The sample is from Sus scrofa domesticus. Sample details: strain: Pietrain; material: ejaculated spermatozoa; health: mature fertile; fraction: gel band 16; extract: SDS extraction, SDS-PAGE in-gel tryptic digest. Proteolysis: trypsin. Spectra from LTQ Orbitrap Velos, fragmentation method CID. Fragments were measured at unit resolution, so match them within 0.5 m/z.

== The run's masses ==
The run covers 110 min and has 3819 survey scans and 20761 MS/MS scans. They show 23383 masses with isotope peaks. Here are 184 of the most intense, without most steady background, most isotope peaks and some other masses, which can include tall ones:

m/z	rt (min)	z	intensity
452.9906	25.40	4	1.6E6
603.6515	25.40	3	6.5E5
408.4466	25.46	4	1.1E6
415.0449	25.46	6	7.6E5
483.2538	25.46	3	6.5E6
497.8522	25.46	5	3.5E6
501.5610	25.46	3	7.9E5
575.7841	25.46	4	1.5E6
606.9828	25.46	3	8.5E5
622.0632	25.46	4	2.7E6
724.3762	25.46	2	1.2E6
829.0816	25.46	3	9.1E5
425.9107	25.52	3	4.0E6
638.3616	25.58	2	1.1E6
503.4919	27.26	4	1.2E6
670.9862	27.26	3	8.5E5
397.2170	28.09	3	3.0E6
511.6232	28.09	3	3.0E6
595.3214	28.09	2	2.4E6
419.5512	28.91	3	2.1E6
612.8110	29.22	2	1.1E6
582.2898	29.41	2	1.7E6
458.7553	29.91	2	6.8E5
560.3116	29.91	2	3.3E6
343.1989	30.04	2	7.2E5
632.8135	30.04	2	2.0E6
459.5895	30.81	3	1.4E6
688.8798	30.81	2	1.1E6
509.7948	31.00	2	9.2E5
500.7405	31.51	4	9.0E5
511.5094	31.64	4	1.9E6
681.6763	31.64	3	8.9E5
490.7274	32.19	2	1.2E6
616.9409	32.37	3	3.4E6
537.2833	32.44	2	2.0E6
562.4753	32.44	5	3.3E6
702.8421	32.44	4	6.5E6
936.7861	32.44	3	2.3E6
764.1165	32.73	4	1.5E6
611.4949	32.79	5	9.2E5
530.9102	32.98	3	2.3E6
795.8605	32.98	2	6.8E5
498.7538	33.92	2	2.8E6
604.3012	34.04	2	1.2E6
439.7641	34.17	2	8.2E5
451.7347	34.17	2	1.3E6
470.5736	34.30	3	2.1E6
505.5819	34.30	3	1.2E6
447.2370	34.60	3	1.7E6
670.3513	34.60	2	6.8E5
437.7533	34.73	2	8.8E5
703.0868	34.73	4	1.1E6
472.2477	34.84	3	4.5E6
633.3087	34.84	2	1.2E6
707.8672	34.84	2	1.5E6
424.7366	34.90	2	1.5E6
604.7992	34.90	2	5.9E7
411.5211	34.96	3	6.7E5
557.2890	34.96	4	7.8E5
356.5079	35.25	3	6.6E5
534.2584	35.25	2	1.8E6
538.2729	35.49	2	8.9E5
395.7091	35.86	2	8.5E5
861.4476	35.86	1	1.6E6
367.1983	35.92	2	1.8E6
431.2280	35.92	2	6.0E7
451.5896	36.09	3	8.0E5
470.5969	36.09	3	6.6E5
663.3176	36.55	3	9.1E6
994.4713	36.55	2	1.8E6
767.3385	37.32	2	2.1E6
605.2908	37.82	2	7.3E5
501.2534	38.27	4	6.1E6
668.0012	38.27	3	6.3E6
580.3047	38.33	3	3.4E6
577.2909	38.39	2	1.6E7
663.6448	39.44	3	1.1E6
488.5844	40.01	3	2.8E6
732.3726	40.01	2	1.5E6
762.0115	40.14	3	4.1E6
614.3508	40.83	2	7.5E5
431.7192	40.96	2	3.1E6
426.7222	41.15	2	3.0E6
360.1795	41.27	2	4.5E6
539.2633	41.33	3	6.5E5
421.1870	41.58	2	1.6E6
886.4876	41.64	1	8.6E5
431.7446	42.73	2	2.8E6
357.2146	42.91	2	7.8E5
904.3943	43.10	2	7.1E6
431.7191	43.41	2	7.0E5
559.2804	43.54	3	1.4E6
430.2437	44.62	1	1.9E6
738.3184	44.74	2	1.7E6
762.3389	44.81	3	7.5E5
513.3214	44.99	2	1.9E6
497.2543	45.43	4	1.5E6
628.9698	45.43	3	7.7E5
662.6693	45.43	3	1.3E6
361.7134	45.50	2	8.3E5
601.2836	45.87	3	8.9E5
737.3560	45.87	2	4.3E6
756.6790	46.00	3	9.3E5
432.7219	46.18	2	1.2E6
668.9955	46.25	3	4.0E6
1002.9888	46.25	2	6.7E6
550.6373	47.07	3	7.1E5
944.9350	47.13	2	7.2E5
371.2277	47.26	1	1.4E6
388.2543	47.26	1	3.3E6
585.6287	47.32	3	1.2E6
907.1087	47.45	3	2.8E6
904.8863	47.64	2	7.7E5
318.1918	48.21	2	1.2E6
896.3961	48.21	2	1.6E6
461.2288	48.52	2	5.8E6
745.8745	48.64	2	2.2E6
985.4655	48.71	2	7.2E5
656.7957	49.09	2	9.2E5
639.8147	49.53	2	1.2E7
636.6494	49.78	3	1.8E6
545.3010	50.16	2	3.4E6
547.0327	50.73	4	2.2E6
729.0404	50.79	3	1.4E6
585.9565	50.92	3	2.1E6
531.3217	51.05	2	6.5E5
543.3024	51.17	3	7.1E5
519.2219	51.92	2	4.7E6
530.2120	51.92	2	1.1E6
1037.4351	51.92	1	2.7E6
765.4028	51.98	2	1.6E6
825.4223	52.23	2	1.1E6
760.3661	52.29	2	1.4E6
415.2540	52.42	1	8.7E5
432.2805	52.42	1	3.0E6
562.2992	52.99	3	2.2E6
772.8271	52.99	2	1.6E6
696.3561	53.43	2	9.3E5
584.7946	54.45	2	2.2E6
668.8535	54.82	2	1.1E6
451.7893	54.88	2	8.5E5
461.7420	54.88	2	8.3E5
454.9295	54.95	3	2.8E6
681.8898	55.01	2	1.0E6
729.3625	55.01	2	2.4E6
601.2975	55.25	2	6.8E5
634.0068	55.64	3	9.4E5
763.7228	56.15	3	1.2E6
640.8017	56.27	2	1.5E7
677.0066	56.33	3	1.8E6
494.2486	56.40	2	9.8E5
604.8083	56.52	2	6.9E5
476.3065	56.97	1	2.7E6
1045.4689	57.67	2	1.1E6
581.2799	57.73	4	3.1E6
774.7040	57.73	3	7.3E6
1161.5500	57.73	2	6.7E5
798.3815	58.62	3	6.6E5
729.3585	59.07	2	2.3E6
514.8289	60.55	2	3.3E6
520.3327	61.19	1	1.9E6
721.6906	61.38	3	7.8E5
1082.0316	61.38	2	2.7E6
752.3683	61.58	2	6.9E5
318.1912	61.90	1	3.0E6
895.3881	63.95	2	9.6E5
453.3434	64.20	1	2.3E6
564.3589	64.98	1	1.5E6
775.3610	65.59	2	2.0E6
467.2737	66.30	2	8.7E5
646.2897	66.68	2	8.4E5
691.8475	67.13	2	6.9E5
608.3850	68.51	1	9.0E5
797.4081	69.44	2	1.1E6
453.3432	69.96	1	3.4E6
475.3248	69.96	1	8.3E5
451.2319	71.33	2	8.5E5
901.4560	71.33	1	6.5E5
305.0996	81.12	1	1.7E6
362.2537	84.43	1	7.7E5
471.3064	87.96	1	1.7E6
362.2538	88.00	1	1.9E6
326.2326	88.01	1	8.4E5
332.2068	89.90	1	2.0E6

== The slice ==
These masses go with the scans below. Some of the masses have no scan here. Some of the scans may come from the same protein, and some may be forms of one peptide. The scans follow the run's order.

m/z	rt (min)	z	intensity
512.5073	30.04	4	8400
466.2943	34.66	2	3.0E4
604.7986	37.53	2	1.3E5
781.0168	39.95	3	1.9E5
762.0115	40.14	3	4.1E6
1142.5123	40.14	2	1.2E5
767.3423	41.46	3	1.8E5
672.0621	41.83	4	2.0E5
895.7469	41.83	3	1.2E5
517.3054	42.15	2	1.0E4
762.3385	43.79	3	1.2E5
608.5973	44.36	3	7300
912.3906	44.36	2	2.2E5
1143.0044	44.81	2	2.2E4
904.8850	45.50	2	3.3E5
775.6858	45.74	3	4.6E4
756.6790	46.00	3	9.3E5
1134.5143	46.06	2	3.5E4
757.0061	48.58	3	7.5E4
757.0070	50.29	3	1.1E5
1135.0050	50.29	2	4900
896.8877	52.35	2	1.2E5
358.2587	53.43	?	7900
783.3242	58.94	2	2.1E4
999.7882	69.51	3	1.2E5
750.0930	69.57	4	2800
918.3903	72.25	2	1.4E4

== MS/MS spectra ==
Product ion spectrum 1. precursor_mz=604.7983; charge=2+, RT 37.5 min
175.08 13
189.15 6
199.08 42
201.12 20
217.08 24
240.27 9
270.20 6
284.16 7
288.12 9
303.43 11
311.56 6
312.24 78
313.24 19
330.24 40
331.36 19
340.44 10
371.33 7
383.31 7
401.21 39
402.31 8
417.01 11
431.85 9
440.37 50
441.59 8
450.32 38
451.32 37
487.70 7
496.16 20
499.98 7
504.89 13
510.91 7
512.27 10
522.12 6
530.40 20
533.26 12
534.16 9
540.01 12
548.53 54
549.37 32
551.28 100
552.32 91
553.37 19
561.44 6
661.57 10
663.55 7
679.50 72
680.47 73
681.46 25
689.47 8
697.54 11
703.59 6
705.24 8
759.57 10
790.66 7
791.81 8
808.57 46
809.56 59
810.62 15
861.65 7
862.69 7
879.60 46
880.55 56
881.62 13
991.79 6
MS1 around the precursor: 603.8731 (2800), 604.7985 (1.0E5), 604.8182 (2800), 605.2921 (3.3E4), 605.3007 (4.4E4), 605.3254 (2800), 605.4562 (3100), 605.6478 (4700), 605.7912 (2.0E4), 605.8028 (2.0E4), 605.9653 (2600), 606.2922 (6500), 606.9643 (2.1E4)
Peak identities:
175.08	y1
201.12	b2
303.43	y2
312.24	b3-H2O
330.24	b3
340.44	y5++
383.31	b4-H2O
401.21	b4
402.31	b4 iso1
440.37	y7++
450.32	y3
504.89	y8++
512.27	b5-H2O
530.40	b5
548.53	y9++
551.28	y4
679.50	y5
759.57	b7
790.66	y6-H2O
808.57	y6
861.65	y7-H2O
879.60	y7
Hits:
1) (+42.01)-ASEAEKTFQR (99%)
Source protein: Tubulin polymerization promoting protein family member 2 (TPPP2, A0A8D0QLY7)

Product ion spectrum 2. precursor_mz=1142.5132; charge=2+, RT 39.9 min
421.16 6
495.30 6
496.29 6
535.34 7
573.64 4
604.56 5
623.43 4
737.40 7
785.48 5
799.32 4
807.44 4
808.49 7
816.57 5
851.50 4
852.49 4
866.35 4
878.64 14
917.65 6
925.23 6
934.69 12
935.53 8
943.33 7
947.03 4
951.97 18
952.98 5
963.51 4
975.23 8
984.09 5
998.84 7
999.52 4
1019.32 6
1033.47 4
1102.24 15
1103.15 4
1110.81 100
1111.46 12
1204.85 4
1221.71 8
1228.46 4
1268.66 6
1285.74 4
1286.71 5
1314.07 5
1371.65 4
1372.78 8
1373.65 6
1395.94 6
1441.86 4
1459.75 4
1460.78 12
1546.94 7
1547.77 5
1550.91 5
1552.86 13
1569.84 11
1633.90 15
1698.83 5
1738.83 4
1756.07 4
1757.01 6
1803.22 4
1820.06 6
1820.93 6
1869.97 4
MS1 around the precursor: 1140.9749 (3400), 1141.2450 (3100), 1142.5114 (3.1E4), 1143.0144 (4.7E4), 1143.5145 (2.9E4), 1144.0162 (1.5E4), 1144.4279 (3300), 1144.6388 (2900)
Peak identities:
495.30	y4
737.40	y6
807.44	b8-H2O
851.50	y7
984.09	y18++
999.52	b10
1110.81	y9-NH3
1285.74	y11
1286.71	b13
1372.78	y12
1373.65	y12 iso1
1441.86	y13-H2O
1459.75	y13
1546.94	y14
1633.90	y15
1820.06	y17
1820.93	y17 iso1
Hits:
1) FAVFGESSSSGTEM(+15.99)NNKNFSK (99%)
Source protein: Tubulin polymerization promoting protein family member 2 (TPPP2, A0A8D0QLY7)

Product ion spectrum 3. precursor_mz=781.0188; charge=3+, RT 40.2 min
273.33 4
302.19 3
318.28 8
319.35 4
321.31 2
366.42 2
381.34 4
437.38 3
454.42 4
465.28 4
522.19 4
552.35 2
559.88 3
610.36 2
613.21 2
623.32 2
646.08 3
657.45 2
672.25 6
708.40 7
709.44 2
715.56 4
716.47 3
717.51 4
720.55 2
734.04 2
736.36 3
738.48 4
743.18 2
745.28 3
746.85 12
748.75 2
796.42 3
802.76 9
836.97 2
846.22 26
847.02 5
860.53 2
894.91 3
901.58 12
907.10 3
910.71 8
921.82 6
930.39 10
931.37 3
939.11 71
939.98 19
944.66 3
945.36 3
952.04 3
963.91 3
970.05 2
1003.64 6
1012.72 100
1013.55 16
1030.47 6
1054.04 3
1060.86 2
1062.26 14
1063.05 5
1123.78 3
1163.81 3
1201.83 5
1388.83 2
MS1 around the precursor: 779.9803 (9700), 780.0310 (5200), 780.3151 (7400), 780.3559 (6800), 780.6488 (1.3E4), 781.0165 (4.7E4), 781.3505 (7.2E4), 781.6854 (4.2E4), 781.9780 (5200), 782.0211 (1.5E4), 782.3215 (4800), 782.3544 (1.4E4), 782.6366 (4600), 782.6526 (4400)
Peak identities: -
Hits: no peptide assigned

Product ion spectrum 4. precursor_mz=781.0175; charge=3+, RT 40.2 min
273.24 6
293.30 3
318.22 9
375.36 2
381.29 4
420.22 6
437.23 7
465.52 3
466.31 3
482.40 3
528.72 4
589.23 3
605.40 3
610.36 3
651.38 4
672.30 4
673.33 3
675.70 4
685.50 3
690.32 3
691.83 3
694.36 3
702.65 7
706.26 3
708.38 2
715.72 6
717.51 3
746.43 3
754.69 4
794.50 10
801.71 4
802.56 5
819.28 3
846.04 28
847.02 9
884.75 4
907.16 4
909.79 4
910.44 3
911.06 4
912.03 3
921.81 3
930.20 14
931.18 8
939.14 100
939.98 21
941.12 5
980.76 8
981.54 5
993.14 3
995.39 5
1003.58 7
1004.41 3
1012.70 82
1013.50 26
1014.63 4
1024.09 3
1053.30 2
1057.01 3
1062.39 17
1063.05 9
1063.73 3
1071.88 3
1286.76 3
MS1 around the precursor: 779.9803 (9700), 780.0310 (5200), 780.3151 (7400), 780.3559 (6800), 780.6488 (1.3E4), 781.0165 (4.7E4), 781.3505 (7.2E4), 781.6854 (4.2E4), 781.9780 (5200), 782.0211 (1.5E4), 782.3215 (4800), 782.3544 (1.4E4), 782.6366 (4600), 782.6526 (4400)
Peak identities:
318.22	b3
381.29	y3
651.38	b6
794.50	y6
802.56	y14++
846.04	y15++
910.44	y16++
930.20	y17-H2O++ or y17-NH3++
939.14	y17++
1012.70	y18++
1062.39	y19++
Hits:
1) FAVFGESSSSGTEM(+15.99)NNK(+57.02)NFSK (65%)
Source protein: Tubulin polymerization promoting protein family member 2 (TPPP2, A0A8D0QLY7), if the peptide is right

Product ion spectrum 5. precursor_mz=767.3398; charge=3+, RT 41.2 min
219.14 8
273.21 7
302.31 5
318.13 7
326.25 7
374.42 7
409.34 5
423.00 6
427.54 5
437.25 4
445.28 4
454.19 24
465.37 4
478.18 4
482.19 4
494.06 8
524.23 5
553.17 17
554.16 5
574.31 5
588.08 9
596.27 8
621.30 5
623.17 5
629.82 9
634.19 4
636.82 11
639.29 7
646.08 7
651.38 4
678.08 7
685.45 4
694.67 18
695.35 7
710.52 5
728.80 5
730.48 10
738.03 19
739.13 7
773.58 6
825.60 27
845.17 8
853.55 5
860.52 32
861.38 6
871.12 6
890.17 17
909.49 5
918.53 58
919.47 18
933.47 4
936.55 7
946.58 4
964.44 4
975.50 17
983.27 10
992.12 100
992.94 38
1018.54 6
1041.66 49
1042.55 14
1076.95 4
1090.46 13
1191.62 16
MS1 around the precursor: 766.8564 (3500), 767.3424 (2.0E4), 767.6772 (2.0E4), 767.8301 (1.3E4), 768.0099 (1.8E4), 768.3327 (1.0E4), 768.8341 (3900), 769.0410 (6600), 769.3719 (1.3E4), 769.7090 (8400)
Peak identities:
219.14	b2
318.13	b3
465.37	b4
694.67	y12++ or y19+++
825.60	y15++ or b8
890.17	y16++
918.53	y17++
983.27	y18-H2O++ or y18-NH3++
992.12	y18++
1041.66	y19++
1076.95	y20++
Hits:
1) FAVFGESSSSGTEM(+31.99)NNKNFSK (80%)
Source protein: Tubulin polymerization promoting protein family member 2 (TPPP2, A0A8D0QLY7), if the peptide is right

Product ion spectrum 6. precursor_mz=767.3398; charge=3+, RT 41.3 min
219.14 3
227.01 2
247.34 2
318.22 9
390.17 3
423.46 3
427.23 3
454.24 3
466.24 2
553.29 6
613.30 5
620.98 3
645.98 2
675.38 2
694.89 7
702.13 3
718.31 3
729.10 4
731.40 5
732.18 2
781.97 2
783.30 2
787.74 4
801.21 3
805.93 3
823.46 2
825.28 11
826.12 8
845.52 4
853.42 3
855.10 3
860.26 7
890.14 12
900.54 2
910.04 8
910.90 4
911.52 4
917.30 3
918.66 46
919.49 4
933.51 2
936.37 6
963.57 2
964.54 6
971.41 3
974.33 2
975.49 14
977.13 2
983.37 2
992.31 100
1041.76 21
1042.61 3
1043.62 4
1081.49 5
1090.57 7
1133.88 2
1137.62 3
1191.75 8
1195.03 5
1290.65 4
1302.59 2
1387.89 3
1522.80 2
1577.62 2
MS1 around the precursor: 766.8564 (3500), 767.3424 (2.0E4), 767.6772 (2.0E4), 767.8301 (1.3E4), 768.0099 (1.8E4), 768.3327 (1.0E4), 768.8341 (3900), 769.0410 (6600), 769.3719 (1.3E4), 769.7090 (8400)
Peak identities:
219.14	b2
318.22	b3
781.97	y14++
825.28	b8 or y15++
890.14	y16++
918.66	y17++
992.31	y18++
1041.76	y19++
Hits:
1) FAVFGESSSSGTEM(+31.99)NNKNFSK (35%)
Source protein: Tubulin polymerization promoting protein family member 2 (TPPP2, A0A8D0QLY7), if the peptide is right

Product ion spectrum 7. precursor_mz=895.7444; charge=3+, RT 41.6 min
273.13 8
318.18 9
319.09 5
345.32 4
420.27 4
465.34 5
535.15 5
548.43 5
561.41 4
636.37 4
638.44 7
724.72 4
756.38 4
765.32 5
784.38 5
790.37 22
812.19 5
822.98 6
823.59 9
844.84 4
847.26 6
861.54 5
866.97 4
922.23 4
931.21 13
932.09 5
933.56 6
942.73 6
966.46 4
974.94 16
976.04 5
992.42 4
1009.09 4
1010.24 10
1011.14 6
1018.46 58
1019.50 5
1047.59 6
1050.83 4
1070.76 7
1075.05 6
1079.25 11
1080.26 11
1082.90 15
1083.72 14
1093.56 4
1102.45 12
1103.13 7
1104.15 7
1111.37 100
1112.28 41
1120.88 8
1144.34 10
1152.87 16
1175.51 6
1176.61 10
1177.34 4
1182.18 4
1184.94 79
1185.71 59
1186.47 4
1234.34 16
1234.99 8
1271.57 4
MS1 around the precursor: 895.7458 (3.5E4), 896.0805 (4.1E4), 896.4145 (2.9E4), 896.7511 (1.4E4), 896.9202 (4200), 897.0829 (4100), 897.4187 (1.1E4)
Peak identities:
318.18	b3
420.27	y3
465.34	b4
548.43	y4
790.37	y21+++
931.21	y16++
974.94	y17++
1018.46	y18++
1082.90	y19++
1102.45	y20-NH3++ or y20-H2O++
1111.37	y20++
1184.94	y21++
1234.34	y22++
Hits:
1) FAVFGESSSSGTEM(+15.99)NNKNFSKLC(+57.02)K (90%)
Source protein: Tubulin polymerization promoting protein family member 2 (TPPP2, A0A8D0QLY7)

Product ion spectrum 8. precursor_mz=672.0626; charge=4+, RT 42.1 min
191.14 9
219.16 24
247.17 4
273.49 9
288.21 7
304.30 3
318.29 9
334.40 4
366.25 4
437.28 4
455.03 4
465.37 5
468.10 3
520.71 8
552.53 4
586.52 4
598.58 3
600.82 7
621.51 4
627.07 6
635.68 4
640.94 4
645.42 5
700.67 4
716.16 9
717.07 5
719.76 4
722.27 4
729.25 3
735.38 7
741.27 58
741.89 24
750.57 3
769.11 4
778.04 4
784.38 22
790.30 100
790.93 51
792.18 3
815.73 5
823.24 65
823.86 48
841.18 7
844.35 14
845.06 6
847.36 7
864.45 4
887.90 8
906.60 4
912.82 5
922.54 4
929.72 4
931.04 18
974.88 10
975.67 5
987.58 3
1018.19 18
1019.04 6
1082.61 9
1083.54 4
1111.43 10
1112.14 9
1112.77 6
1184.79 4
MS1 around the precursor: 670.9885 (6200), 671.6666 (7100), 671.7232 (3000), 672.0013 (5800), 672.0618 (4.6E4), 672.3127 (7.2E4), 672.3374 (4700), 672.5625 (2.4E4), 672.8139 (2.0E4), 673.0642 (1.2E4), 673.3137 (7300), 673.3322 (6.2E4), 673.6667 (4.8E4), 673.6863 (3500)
The same neutral mass as scan 7, in a different charge state and at about the same time. Recurring here: scan 7's b4, y16++, y17++, y18++, y19++, y20++, y21++ and y21+++.
Peak identities:
191.14	a2
219.16	b2
318.29	b3 or y5++
465.37	b4
716.16	y19-H2O+++
741.27	y20+++
784.38	y21-H2O+++ or y21-NH3+++
790.30	y21+++
823.24	y22+++
844.35	y14++
931.04	y16++
974.88	y17++
1018.19	y18++
1082.61	y19++
1111.43	y20++
1184.79	y21++
Hits:
1) FAVFGESSSSGTEM(+15.99)NNKNFSKLC(+57.02)K (99%)
Source protein: Tubulin polymerization promoting protein family member 2 (TPPP2, A0A8D0QLY7)

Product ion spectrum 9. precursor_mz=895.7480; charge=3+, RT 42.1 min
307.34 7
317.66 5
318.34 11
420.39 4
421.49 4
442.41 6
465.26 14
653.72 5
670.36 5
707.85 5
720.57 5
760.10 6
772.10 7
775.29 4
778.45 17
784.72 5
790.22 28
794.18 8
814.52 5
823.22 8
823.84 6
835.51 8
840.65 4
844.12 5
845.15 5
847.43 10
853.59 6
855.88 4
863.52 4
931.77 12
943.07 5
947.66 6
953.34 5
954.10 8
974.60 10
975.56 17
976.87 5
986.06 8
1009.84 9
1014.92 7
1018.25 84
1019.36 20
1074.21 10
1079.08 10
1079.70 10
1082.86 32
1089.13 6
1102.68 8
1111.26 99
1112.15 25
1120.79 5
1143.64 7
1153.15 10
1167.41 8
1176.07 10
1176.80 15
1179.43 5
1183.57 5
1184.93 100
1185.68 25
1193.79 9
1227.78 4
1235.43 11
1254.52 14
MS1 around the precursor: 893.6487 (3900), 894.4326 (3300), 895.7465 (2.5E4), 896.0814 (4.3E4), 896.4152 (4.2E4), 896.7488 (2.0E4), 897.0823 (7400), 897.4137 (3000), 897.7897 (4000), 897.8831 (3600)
The same neutral mass as scan 8, at another charge and at about the same time. Shared peaks include scan 8's b4, y14++, y17++, y18++, y19++, y20++, y21++ and y21+++.
Peak identities:
307.34	y2
318.34	y5++ or b3
420.39	y3
465.26	b4
790.22	y21+++
844.12	y14++
974.60	y17++
1018.25	y18++
1082.86	y19++
1111.26	y20++
1184.93	y21++
Hits:
1) FAVFGESSSSGTEM(+15.99)NNKNFSKLC(+57.02)K (90%)
Source protein: Tubulin polymerization promoting protein family member 2 (TPPP2, A0A8D0QLY7)

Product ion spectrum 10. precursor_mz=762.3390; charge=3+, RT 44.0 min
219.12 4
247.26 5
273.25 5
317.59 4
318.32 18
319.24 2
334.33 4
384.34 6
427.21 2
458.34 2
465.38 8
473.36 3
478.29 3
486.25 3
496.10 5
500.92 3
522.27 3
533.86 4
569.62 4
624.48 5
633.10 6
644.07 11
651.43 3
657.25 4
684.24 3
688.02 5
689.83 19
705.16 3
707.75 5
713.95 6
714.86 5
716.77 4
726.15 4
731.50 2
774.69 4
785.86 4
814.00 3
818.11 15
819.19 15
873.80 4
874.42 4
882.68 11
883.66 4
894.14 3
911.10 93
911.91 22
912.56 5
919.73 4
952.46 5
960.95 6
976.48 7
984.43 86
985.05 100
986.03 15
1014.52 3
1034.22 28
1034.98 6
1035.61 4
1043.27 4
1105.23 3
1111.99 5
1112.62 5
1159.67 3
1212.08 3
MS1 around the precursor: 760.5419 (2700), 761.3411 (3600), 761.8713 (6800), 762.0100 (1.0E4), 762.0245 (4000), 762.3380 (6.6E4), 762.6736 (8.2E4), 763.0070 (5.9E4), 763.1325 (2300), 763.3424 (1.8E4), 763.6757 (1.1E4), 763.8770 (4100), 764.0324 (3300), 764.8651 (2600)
Relative to scan 7, this peptide measures about 400.22 Da lighter. Recurring here: scan 7's b3 and b4. Moved by the same mass, divided by the ion's charge: scan 7's y18++ to 818.11 (y15++ here), y19++ to 882.68 (y16++ here), y20++ to 911.10 (y17++ here), y21++ to 984.43 (y18++ here), y22++ to 1034.22 (y19++ here).
Peak identities:
318.32	b3
465.38	b4
478.29	y4-H2O
624.48	y5
644.07	y11++ or b13++
651.43	b6
689.83	y19+++
818.11	y15++
882.68	y16++
911.10	y17++
912.56	b9
984.43	y18++
1034.22	y19++
Hits:
1) FAVFGESSSSGTEM(+15.99)NNKN(+0.98)FSK (75%)
2) FAVFGESSSSGTEM(+15.99)NN(+0.98)KNFSK (5%)
3) FAVFGESSSSGTEM(+15.99)N(+0.98)NKNFSK (5%)
Positional isomers that this scan does not fully resolve.
Source protein: Tubulin polymerization promoting protein family member 2 (TPPP2, A0A8D0QLY7)

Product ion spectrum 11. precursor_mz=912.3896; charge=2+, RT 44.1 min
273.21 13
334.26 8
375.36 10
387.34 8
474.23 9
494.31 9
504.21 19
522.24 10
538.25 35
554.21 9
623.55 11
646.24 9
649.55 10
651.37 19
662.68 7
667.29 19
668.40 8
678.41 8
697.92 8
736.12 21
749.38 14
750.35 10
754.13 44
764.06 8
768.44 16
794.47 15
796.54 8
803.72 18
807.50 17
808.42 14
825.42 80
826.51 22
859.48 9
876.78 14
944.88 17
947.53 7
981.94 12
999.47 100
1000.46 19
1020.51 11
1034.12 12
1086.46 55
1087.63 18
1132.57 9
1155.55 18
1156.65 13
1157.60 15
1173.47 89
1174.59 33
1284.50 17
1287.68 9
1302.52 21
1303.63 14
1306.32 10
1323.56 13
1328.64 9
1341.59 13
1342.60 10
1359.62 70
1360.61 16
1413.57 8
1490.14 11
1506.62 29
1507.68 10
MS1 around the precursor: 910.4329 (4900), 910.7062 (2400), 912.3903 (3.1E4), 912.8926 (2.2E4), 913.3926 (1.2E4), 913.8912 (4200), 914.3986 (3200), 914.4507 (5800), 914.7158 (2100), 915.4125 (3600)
Against scan 2, the neutral mass is about 460.25 Da lighter. Moved by the same mass, divided by the ion's charge: scan 2's y13 to 999.47 (y9 here), y14 to 1086.46 (y10 here), y15 to 1173.47 (y11 here), y17 to 1359.62 (y13 here), y18++ to 754.13 (y14++ here).
Peak identities:
375.36	y3
494.31	a5
504.21	b5-H2O
522.24	b5
538.25	y4
651.37	b6
667.29	y5
668.40	y5 iso1
754.13	y14++
768.44	y6
825.42	y7 or b8
999.47	y9
1000.46	y9 iso1
1086.46	y10
1087.63	y10 iso1
1157.60	b12
1173.47	y11
1174.59	y11 iso1
1284.50	y12-H2O
1302.52	y12
1303.63	y12 iso1
1341.59	y13-H2O
1342.60	y13-H2O iso1
1359.62	y13
1360.61	y13 iso1
1506.62	y14
1507.68	y14 iso1
Hits:
1) FAVFGESSSSGTEM(+31.99)NNK (90%)
Source protein: Tubulin polymerization promoting protein family member 2 (TPPP2, A0A8D0QLY7)

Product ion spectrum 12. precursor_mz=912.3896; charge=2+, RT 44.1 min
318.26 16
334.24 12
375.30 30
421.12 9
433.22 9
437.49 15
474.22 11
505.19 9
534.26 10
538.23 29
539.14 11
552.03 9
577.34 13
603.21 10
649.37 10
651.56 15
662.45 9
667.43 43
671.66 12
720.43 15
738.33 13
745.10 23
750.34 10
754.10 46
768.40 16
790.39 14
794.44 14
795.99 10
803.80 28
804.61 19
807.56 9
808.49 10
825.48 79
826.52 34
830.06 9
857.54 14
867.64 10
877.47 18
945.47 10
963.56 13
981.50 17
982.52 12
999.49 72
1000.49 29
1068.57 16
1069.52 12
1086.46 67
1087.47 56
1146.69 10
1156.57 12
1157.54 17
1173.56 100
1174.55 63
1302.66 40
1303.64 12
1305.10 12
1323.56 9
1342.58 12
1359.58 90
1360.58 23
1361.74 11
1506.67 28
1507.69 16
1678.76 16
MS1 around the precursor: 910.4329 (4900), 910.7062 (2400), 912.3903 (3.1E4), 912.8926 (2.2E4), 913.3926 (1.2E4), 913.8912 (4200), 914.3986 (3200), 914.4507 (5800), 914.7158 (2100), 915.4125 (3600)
Same precursor as scan 11 and at about the same time. The peaks in common include that scan's y6, y9, y10, y11, y12, y13, y14 and y14++.
Peak identities:
318.26	b3
375.30	y3
538.23	y4
539.14	y4 iso1
649.37	y5-H2O
667.43	y5
720.43	b7-H2O
738.33	b7
750.34	y6-H2O
754.10	y14++
768.40	y6
825.48	b8 or y7
981.50	b10-H2O or y9-H2O
999.49	y9
1000.49	y9 iso1
1086.46	y10
1087.47	y10 iso1
1157.54	b12
1173.56	y11
1174.55	y11 iso1
1302.66	y12
1303.64	y12 iso1
1342.58	y13-NH3
1359.58	y13
1360.58	y13 iso1
1506.67	y14
1507.69	y14 iso1
Hits:
1) FAVFGESSSSGTEM(+31.99)NNK (90%)
Source protein: Tubulin polymerization promoting protein family member 2 (TPPP2, A0A8D0QLY7)

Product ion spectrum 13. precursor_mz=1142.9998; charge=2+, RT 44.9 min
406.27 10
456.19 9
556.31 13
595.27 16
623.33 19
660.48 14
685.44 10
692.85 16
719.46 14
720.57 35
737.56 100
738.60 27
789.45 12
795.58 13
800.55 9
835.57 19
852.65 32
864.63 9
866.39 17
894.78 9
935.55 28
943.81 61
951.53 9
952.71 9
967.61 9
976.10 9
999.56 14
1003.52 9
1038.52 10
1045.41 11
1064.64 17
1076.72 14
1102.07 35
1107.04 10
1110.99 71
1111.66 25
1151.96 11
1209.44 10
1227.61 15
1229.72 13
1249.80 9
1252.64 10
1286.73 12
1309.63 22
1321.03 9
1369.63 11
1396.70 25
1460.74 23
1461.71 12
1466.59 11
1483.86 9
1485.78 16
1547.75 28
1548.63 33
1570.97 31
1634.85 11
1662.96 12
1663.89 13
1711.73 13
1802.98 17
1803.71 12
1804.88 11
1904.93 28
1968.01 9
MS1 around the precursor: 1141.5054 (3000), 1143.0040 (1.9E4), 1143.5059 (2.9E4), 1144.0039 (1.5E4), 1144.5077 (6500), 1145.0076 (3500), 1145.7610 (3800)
Compared with scan 11, this peptide measures about 461.22 Da heavier. Moved by the same mass: that scan's y6 to 1229.72 (y10 here), y9 to 1460.74 (y13 here), y10 to 1547.75 (y14 here), y11 to 1634.85 (y15 here), y14 to 1968.01 (y18 here).
Peak identities:
623.33	y5 or a6
719.46	y6-H2O
720.57	b7-H2O or y6-NH3
737.56	y6
835.57	y7-NH3
852.65	y7
999.56	y8 or b10
1038.52	b11-H2O
1111.66	y9-NH3
1229.72	y10
1286.73	y11 or b13
1460.74	y13
1461.71	y13 iso1
1547.75	y14
1548.63	b15
1634.85	y15
1662.96	b16
1663.89	b16 iso1
1904.93	b18
1968.01	y18
Hits:
1) FAVFGESSSSGTEM(+15.99)N(+0.98)NKNFSK (70%)
2) FAVFGESSSSGTEM(+15.99)NN(+0.98)KNFSK (20%)
Positional isomers that this scan does not fully resolve.
Source protein: Tubulin polymerization promoting protein family member 2 (TPPP2, A0A8D0QLY7)

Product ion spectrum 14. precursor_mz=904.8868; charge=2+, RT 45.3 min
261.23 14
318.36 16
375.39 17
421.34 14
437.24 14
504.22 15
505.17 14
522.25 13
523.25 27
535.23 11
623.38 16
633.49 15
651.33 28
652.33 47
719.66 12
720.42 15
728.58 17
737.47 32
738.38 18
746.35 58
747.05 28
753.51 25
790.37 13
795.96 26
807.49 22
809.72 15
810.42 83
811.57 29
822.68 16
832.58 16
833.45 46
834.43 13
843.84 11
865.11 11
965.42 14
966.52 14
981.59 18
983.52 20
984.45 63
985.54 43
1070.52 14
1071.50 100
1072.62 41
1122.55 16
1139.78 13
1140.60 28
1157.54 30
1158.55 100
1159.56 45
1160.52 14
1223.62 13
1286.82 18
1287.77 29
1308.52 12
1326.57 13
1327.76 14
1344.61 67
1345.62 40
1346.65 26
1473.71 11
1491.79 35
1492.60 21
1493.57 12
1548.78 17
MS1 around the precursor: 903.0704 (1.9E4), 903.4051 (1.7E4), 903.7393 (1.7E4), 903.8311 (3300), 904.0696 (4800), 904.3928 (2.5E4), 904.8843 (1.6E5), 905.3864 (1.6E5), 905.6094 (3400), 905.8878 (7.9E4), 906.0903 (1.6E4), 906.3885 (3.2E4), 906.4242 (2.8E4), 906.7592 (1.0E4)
Relative to scan 2, the neutral mass is about 475.25 Da lighter. Shifted by that mass: that scan's y11 to 810.42 (y7 here), y13 to 984.45 (y9 here), y14 to 1071.50 (y10 here), y15 to 1158.55 (y11 here), y17 to 1344.61 (y13 here).
Peak identities:
261.23	y2
318.36	b3
437.24	a4
522.25	b5
523.25	y4
623.38	a6
633.49	b6-H2O
651.33	b6
652.33	y5
720.42	b7-H2O
737.47	y14-H2O++
738.38	b7
746.35	y14++
753.51	y6
795.96	y15++
807.49	b8-H2O
810.42	y7
811.57	y7 iso1
981.59	b10-H2O
984.45	y9
985.54	y9 iso1
1071.50	y10
1072.62	y10 iso1
1140.60	y11-H2O or b12-NH3
1157.54	b12
1158.55	y11
1159.56	y11 iso1
1326.57	y13-H2O
1344.61	y13
1345.62	y13 iso1
1491.79	y14
1492.60	y14 iso1
1548.78	b15
Hits:
1) FAVFGESSSSGTEM(+15.99)N(+0.98)NK (75%)
2) FAVFGESSSSGTEM(+15.99)NN(+0.98)K (20%)
Positional isomers that this scan does not fully resolve.
Source protein: Tubulin polymerization promoting protein family member 2 (TPPP2, A0A8D0QLY7)

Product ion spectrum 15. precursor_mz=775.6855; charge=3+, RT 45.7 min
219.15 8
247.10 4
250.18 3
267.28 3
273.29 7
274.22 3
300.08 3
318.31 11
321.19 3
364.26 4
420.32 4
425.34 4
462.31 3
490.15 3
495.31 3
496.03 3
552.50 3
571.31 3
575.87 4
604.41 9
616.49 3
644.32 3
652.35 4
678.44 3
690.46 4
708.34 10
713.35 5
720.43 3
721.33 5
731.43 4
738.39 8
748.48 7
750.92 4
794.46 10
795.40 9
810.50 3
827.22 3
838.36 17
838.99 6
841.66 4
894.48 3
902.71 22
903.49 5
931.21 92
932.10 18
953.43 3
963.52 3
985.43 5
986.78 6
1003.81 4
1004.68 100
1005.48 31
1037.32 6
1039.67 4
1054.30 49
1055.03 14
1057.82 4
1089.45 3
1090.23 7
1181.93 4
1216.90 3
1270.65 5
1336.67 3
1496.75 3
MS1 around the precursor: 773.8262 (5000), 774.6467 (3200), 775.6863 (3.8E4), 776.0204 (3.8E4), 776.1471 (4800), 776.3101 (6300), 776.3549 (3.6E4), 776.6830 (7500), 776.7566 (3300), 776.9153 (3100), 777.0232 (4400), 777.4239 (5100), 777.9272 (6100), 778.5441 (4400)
Compared with scan 7, this peptide measures about 360.18 Da lighter. The peaks in common include scan 7's b3. Moved by the same mass, divided by the ion's charge: scan 7's y16++ to 750.92 (y13++ here), y18++ to 838.36 (y15++ here), y19++ to 902.71 (y16++ here), y20++ to 931.21 (y17++ here), y21++ to 1004.68 (y18++ here).
Peak identities:
219.15	b2
318.31	b3
364.26	y3-NH3
495.31	y4
720.43	b7-H2O
738.39	b7
750.92	y13++
794.46	y6
838.36	y15++
894.48	b9-H2O
902.71	y16++
931.21	y17++
1004.68	y18++
1039.67	y8
1054.30	y19++
1089.45	y20++
Hits:
1) FAVFGESSSSGTEMNNK(+57.02)NFSK (55%)
2) FAVFGESSSSGTEM(+57.02)NNKNFSK (10%)
3) FAVFGESSSSGTE(+57.02)MNNKNFSK (5%)
Positional isomers that this scan does not fully resolve.
Source protein: Tubulin polymerization promoting protein family member 2 (TPPP2, A0A8D0QLY7), if the peptide is right

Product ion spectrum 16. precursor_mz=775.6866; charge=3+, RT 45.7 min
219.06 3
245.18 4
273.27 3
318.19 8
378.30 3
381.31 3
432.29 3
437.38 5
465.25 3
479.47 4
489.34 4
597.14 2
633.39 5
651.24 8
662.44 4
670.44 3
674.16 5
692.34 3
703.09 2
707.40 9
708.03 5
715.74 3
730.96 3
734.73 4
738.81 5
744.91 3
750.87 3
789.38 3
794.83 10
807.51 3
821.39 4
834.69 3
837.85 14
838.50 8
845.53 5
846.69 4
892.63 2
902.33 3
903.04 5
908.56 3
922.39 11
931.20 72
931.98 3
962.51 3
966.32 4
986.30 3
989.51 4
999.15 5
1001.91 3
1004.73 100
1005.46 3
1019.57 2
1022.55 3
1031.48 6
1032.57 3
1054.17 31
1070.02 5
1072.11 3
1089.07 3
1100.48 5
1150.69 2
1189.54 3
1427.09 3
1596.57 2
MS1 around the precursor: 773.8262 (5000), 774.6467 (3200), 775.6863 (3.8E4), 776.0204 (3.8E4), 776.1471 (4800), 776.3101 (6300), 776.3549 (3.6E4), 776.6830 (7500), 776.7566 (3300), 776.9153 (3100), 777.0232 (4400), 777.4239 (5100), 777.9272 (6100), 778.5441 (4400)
Compared with scan 7, the neutral mass is about 360.17 Da lighter. Recurring here: that scan's b3 and b4. Shifted by that mass, divided by the ion's charge: scan 7's y16++ to 750.87 (y13++ here), y17++ to 794.83 (y14++ here), y19++ to 902.33 (y16++ here), y20++ to 931.20 (y17++ here), y21++ to 1004.73 (y18++ here).
Peak identities:
219.06	b2
318.19	b3
381.31	y3
465.25	b4
633.39	b6-H2O
651.24	b6
662.44	y5-H2O
707.40	y12++
750.87	y13++
794.83	y14++
837.85	y15++
902.33	y16++
908.56	y7
922.39	y17-NH3++ or y17-H2O++
931.20	y17++
1004.73	y18++
1022.55	y8-NH3
1054.17	y19++
Hits:
1) FAVFGESSSSGTEMNNK(+57.02)NFSK (60%)
Source protein: Tubulin polymerization promoting protein family member 2 (TPPP2, A0A8D0QLY7), if the peptide is right

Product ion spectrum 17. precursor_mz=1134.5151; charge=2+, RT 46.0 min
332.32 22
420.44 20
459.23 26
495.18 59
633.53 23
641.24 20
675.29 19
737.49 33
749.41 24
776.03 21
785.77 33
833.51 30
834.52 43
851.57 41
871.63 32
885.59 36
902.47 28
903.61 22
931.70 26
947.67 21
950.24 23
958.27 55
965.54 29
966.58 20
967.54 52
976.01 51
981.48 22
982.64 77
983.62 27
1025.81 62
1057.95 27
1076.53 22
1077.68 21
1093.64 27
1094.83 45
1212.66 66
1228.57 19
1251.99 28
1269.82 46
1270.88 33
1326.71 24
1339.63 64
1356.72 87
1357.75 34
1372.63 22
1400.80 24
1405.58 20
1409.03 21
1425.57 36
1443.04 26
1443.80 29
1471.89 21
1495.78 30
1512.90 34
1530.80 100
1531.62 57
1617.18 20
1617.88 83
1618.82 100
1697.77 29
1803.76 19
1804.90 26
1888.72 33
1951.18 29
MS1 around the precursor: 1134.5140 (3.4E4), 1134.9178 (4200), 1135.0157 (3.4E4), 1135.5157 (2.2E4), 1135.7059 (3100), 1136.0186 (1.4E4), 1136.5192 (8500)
Relative to scan 2, the neutral mass is about 16.00 Da lighter. Recurring here: that scan's y4, y6 and y7. Shifted by that mass: that scan's y11 to 1269.82, y12 to 1356.72, y13 to 1443.80, y14 to 1530.80, y15 to 1617.88.
Peak identities:
495.18	y4
633.53	b6-H2O
737.49	y6
833.51	y7-H2O
834.52	y7-NH3
851.57	y7
902.47	y17++
965.54	y8-NH3
966.58	y8-NH3 iso1
976.01	y18++
981.48	b10-H2O
982.64	y8
983.62	y8 iso1
1025.81	y19++
1093.64	y9-H2O
1212.66	y10
1269.82	y11
1270.88	y11 iso1
1356.72	y12
1357.75	y12 iso1
1443.80	y13
1530.80	y14
1531.62	y14 iso1
1617.88	y15
1618.82	y15 iso1
1803.76	y17
1804.90	y17 iso1
Hits:
1) FAVFGESSSSGTEMNNKNFSK (99%)
Source protein: Tubulin polymerization promoting protein family member 2 (TPPP2, A0A8D0QLY7)

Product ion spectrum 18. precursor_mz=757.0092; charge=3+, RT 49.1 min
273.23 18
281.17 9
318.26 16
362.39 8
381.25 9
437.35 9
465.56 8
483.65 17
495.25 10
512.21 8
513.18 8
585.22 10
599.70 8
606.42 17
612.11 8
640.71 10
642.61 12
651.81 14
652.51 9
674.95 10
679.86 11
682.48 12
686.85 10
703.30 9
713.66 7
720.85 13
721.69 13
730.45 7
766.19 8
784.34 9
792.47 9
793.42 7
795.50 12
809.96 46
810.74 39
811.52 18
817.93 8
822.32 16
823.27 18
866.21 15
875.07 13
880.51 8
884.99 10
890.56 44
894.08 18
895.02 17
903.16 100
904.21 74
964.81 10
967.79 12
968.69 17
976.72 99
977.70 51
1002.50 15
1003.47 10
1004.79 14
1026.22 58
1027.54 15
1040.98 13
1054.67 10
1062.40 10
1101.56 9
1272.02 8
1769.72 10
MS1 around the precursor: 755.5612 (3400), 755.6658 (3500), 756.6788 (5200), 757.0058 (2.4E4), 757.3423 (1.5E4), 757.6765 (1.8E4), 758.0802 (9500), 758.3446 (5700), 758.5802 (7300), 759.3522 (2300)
Peak identities:
318.26	b3
381.25	y3
437.35	a4
495.25	y4
606.42	y5-NH3
713.66	y13-H2O++
809.96	y15++
894.08	y17-H2O++
903.16	y17++
976.72	y18++
1026.22	y19++
1062.40	b20++
Hits:
1) FAVFGESSSSGTEMNN(+0.98)KNFSK (30%)
2) FAVFGESSSSGTEMN(+0.98)NKNFSK (25%)
3) FAVFGESSSSGTEMNNKN(+0.98)FSK (25%)
Positional isomers that this scan does not fully resolve.
Source protein: Tubulin polymerization promoting protein family member 2 (TPPP2, A0A8D0QLY7)

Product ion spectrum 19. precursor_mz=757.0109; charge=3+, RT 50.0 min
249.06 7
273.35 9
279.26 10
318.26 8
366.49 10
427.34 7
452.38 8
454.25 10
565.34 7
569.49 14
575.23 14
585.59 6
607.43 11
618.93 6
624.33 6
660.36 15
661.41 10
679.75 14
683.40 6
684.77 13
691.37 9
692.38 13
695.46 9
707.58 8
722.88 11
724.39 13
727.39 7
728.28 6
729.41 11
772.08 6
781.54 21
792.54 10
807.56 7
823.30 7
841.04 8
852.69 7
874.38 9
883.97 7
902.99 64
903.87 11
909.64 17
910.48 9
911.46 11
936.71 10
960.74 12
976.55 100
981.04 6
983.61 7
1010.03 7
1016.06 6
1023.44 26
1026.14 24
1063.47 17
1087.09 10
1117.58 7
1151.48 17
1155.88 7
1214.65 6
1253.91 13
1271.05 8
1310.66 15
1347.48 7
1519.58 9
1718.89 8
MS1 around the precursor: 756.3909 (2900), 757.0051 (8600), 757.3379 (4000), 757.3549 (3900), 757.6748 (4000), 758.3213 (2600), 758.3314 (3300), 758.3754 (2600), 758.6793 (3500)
Compared with scan 7, the neutral mass is about 416.20 Da lighter. The peaks in common include that scan's b3. Shifted by that mass, divided by the ion's charge: scan 7's y16++ to 722.88 (y13++ here), y19++ to 874.38 (y16++ here), y20++ to 902.99 (y17++ here), y21++ to 976.55 (y18++ here), y22++ to 1026.14 (y19++ here).
Peak identities:
318.26	b3
607.43	y10++
624.33	y5
679.75	y12++
722.88	y13++
807.56	b8-H2O
823.30	b16++
874.38	y16++
902.99	y17++
976.55	y18++
983.61	y8
1026.14	y19++
Hits:
1) FAVFGESSSSGTEMNNKN(+0.98)FSK (85%)
2) FAVFGESSSSGTEMNN(+0.98)KNFSK (5%)
Positional isomers that this scan does not fully resolve.
Source protein: Tubulin polymerization promoting protein family member 2 (TPPP2, A0A8D0QLY7)

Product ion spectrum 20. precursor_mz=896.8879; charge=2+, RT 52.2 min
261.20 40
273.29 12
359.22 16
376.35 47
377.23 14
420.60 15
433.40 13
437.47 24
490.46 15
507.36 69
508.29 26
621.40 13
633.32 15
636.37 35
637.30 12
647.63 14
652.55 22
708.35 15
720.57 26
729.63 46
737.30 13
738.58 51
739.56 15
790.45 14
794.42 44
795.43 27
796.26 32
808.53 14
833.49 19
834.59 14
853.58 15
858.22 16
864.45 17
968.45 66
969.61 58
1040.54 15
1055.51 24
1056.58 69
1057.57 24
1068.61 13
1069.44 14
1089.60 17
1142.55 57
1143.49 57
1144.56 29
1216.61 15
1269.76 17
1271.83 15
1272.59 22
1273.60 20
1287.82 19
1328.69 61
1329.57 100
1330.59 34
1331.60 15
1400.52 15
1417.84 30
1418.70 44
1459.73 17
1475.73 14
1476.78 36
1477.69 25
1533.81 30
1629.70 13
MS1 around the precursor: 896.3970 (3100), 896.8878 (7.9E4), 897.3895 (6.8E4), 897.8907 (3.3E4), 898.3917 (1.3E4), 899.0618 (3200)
Peak identities:
261.20	y2
359.22	y3-NH3
376.35	y3
377.23	y3 iso1
437.47	a4
507.36	y4
508.29	y4 iso1
633.32	b6-H2O
636.37	y5
637.30	y5 iso1
720.57	b7-H2O
737.30	y6
738.58	b7 or y14++
794.42	y7
795.43	y7 iso1
864.45	y8-NH3
968.45	y9
1055.51	y10
1056.58	b11
1057.57	b11 iso1
1142.55	y11
1271.83	y12
1328.69	y13
1417.84	b14
1475.73	y14
1629.70	b16-NH3
Hits:
1) FAVFGESSSSGTEMN(+0.98)NK (50%)
2) FAVFGESSSSGTEMNN(+0.98)K (50%)
Positional isomers that this scan does not fully resolve.
Source protein: Tubulin polymerization promoting protein family member 2 (TPPP2, A0A8D0QLY7)

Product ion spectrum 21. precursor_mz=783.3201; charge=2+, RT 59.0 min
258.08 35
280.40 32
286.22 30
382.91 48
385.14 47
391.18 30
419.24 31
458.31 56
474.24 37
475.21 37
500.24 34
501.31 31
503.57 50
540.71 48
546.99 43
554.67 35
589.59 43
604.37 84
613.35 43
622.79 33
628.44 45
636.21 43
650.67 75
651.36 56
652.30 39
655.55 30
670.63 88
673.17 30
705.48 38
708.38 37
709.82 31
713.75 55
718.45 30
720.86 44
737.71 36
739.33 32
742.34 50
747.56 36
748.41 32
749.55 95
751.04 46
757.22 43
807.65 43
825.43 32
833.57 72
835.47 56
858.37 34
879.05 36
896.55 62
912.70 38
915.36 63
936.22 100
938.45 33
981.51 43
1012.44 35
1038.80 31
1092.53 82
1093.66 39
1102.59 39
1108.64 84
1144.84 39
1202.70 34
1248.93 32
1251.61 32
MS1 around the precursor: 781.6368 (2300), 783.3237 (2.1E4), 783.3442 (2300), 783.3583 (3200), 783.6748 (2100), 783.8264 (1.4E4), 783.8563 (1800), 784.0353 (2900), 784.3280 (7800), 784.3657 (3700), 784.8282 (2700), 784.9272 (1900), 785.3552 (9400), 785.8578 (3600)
Peak identities: -
Hits: no confident match

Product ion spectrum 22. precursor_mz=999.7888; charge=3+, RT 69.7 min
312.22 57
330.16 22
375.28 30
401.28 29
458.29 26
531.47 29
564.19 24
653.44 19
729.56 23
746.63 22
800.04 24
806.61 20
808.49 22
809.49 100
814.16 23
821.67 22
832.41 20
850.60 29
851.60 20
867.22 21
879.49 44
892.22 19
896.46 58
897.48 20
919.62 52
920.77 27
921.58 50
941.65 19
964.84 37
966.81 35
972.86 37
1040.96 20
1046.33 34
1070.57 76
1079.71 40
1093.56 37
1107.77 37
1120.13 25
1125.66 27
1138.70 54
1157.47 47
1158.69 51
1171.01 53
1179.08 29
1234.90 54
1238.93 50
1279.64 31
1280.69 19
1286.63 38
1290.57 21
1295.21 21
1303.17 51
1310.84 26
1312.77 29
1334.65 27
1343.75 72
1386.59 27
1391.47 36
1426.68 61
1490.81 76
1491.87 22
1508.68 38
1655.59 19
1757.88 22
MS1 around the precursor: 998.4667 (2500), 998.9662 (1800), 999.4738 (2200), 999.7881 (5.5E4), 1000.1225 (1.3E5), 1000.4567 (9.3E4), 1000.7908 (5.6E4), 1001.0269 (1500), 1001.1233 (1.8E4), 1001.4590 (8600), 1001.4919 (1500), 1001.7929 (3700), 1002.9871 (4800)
Against scan 1, the neutral mass is about 1788.76 Da heavier. The peaks in common include scan 1's b3 and b4. Moved by the same mass, divided by the ion's charge: scan 1's y5++ to 1234.90 (y22++ here), y7++ to 1334.65 (y24++ here).
Peak identities:
312.22	b3-H2O
330.16	b3
375.28	y3
401.28	b4
809.49	y7
879.49	y8-NH3
896.46	y8
897.48	y8 iso1
964.84	b17++
1070.57	y10
1120.13	y20++
1157.47	y11
1171.01	y21++
1234.90	y22++
1238.93	b23++
1286.63	y12
1303.17	b24-H2O++
1334.65	y24++
1343.75	y13
1490.81	y14
1491.87	y14 iso1
Hits:
1) (+42.01)-ASEAEKTFQRFAVFGESSSSGTEM(+15.99)NNK (99%)
Source protein: Tubulin polymerization promoting protein family member 2 (TPPP2, A0A8D0QLY7)

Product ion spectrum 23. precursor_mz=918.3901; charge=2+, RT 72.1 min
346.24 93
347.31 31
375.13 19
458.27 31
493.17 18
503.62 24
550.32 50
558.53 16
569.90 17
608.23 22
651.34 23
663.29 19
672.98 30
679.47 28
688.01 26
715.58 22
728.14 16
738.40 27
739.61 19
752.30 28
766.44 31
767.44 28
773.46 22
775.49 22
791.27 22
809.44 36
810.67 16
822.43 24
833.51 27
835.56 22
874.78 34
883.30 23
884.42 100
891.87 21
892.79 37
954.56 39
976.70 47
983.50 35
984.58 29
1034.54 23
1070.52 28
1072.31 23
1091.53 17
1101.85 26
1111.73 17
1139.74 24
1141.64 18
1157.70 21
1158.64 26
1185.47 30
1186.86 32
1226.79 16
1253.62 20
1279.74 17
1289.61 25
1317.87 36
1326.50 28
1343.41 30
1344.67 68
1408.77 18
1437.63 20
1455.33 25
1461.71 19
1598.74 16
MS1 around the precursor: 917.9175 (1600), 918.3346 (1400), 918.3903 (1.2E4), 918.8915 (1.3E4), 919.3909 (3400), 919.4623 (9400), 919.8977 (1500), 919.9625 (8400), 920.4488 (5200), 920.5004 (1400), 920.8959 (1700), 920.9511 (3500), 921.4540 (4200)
Against scan 22, the neutral mass is about 1161.58 Da lighter. Recurring here: that scan's y3, y7, y10 and y13.
Peak identities:
346.24	b3
375.13	y3
493.17	b4
550.32	b5
651.34	y5
679.47	b6
738.40	a7
752.30	y6
766.44	b7
809.44	y7
983.50	y9
1070.52	y10
1185.47	b12
1343.41	y13
1461.71	b14
Hits:
1) (+27.99)-FAVFGESSSSGTEM(+15.99)NNK (90%)
Source protein: Tubulin polymerization promoting protein family member 2 (TPPP2, A0A8D0QLY7)

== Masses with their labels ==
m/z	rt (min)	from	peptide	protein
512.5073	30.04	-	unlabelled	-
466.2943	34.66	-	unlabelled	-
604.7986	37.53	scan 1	(+42.01)-ASEAEKTFQR	TPPP2
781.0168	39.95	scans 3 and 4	FAVFGESSSSGTEM(+15.99)NNK(+57.02)NFSK (uncertain)	TPPP2, if the peptide is right
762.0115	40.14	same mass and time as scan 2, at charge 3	FAVFGESSSSGTEM(+15.99)NNKNFSK	TPPP2
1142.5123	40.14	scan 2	FAVFGESSSSGTEM(+15.99)NNKNFSK	TPPP2
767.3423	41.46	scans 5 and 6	FAVFGESSSSGTEM(+31.99)NNKNFSK (uncertain)	TPPP2, if the peptide is right
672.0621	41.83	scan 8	FAVFGESSSSGTEM(+15.99)NNKNFSKLC(+57.02)K	TPPP2
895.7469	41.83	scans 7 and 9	FAVFGESSSSGTEM(+15.99)NNKNFSKLC(+57.02)K	TPPP2
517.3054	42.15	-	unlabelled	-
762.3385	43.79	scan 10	FAVFGESSSSGTEM(+15.99)NNKN(+0.98)FSK (site uncertain)	TPPP2
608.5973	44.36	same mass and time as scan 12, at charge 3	FAVFGESSSSGTEM(+31.99)NNK	TPPP2
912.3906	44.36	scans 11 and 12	FAVFGESSSSGTEM(+31.99)NNK	TPPP2
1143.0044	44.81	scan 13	FAVFGESSSSGTEM(+15.99)N(+0.98)NKNFSK (site uncertain)	TPPP2
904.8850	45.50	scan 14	FAVFGESSSSGTEM(+15.99)N(+0.98)NK (site uncertain)	TPPP2
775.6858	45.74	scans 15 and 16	FAVFGESSSSGTEMNNK(+57.02)NFSK (uncertain)	TPPP2, if the peptide is right
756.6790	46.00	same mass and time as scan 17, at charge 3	FAVFGESSSSGTEMNNKNFSK	TPPP2
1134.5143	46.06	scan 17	FAVFGESSSSGTEMNNKNFSK	TPPP2
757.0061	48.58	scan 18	FAVFGESSSSGTEMNN(+0.98)KNFSK (site uncertain)	TPPP2
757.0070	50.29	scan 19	FAVFGESSSSGTEMNNKN(+0.98)FSK (site uncertain)	TPPP2
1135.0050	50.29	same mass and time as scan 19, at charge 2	FAVFGESSSSGTEMNNKN(+0.98)FSK (site uncertain)	TPPP2
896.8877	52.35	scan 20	FAVFGESSSSGTEMN(+0.98)NK (site uncertain)	TPPP2
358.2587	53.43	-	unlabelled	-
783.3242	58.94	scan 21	unlabelled	-
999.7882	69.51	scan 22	(+42.01)-ASEAEKTFQRFAVFGESSSSGTEM(+15.99)NNK	TPPP2
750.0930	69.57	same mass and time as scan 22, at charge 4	(+42.01)-ASEAEKTFQRFAVFGESSSSGTEM(+15.99)NNK	TPPP2
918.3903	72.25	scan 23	(+27.99)-FAVFGESSSSGTEM(+15.99)NNK	TPPP2

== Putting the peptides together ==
- Scans 1, 2, 7, 8, 9, 10, 11, 12, 13, 14, 17, 18, 19, 20, 22 and 23: 5 peptides of Tubulin polymerization promoting protein family member 2 (TPPP2, A0A8D0QLY7). These scans cover residues 2-35 of its 171 residues. Scans 4, 5, 6, 15 and 16 may belong here too.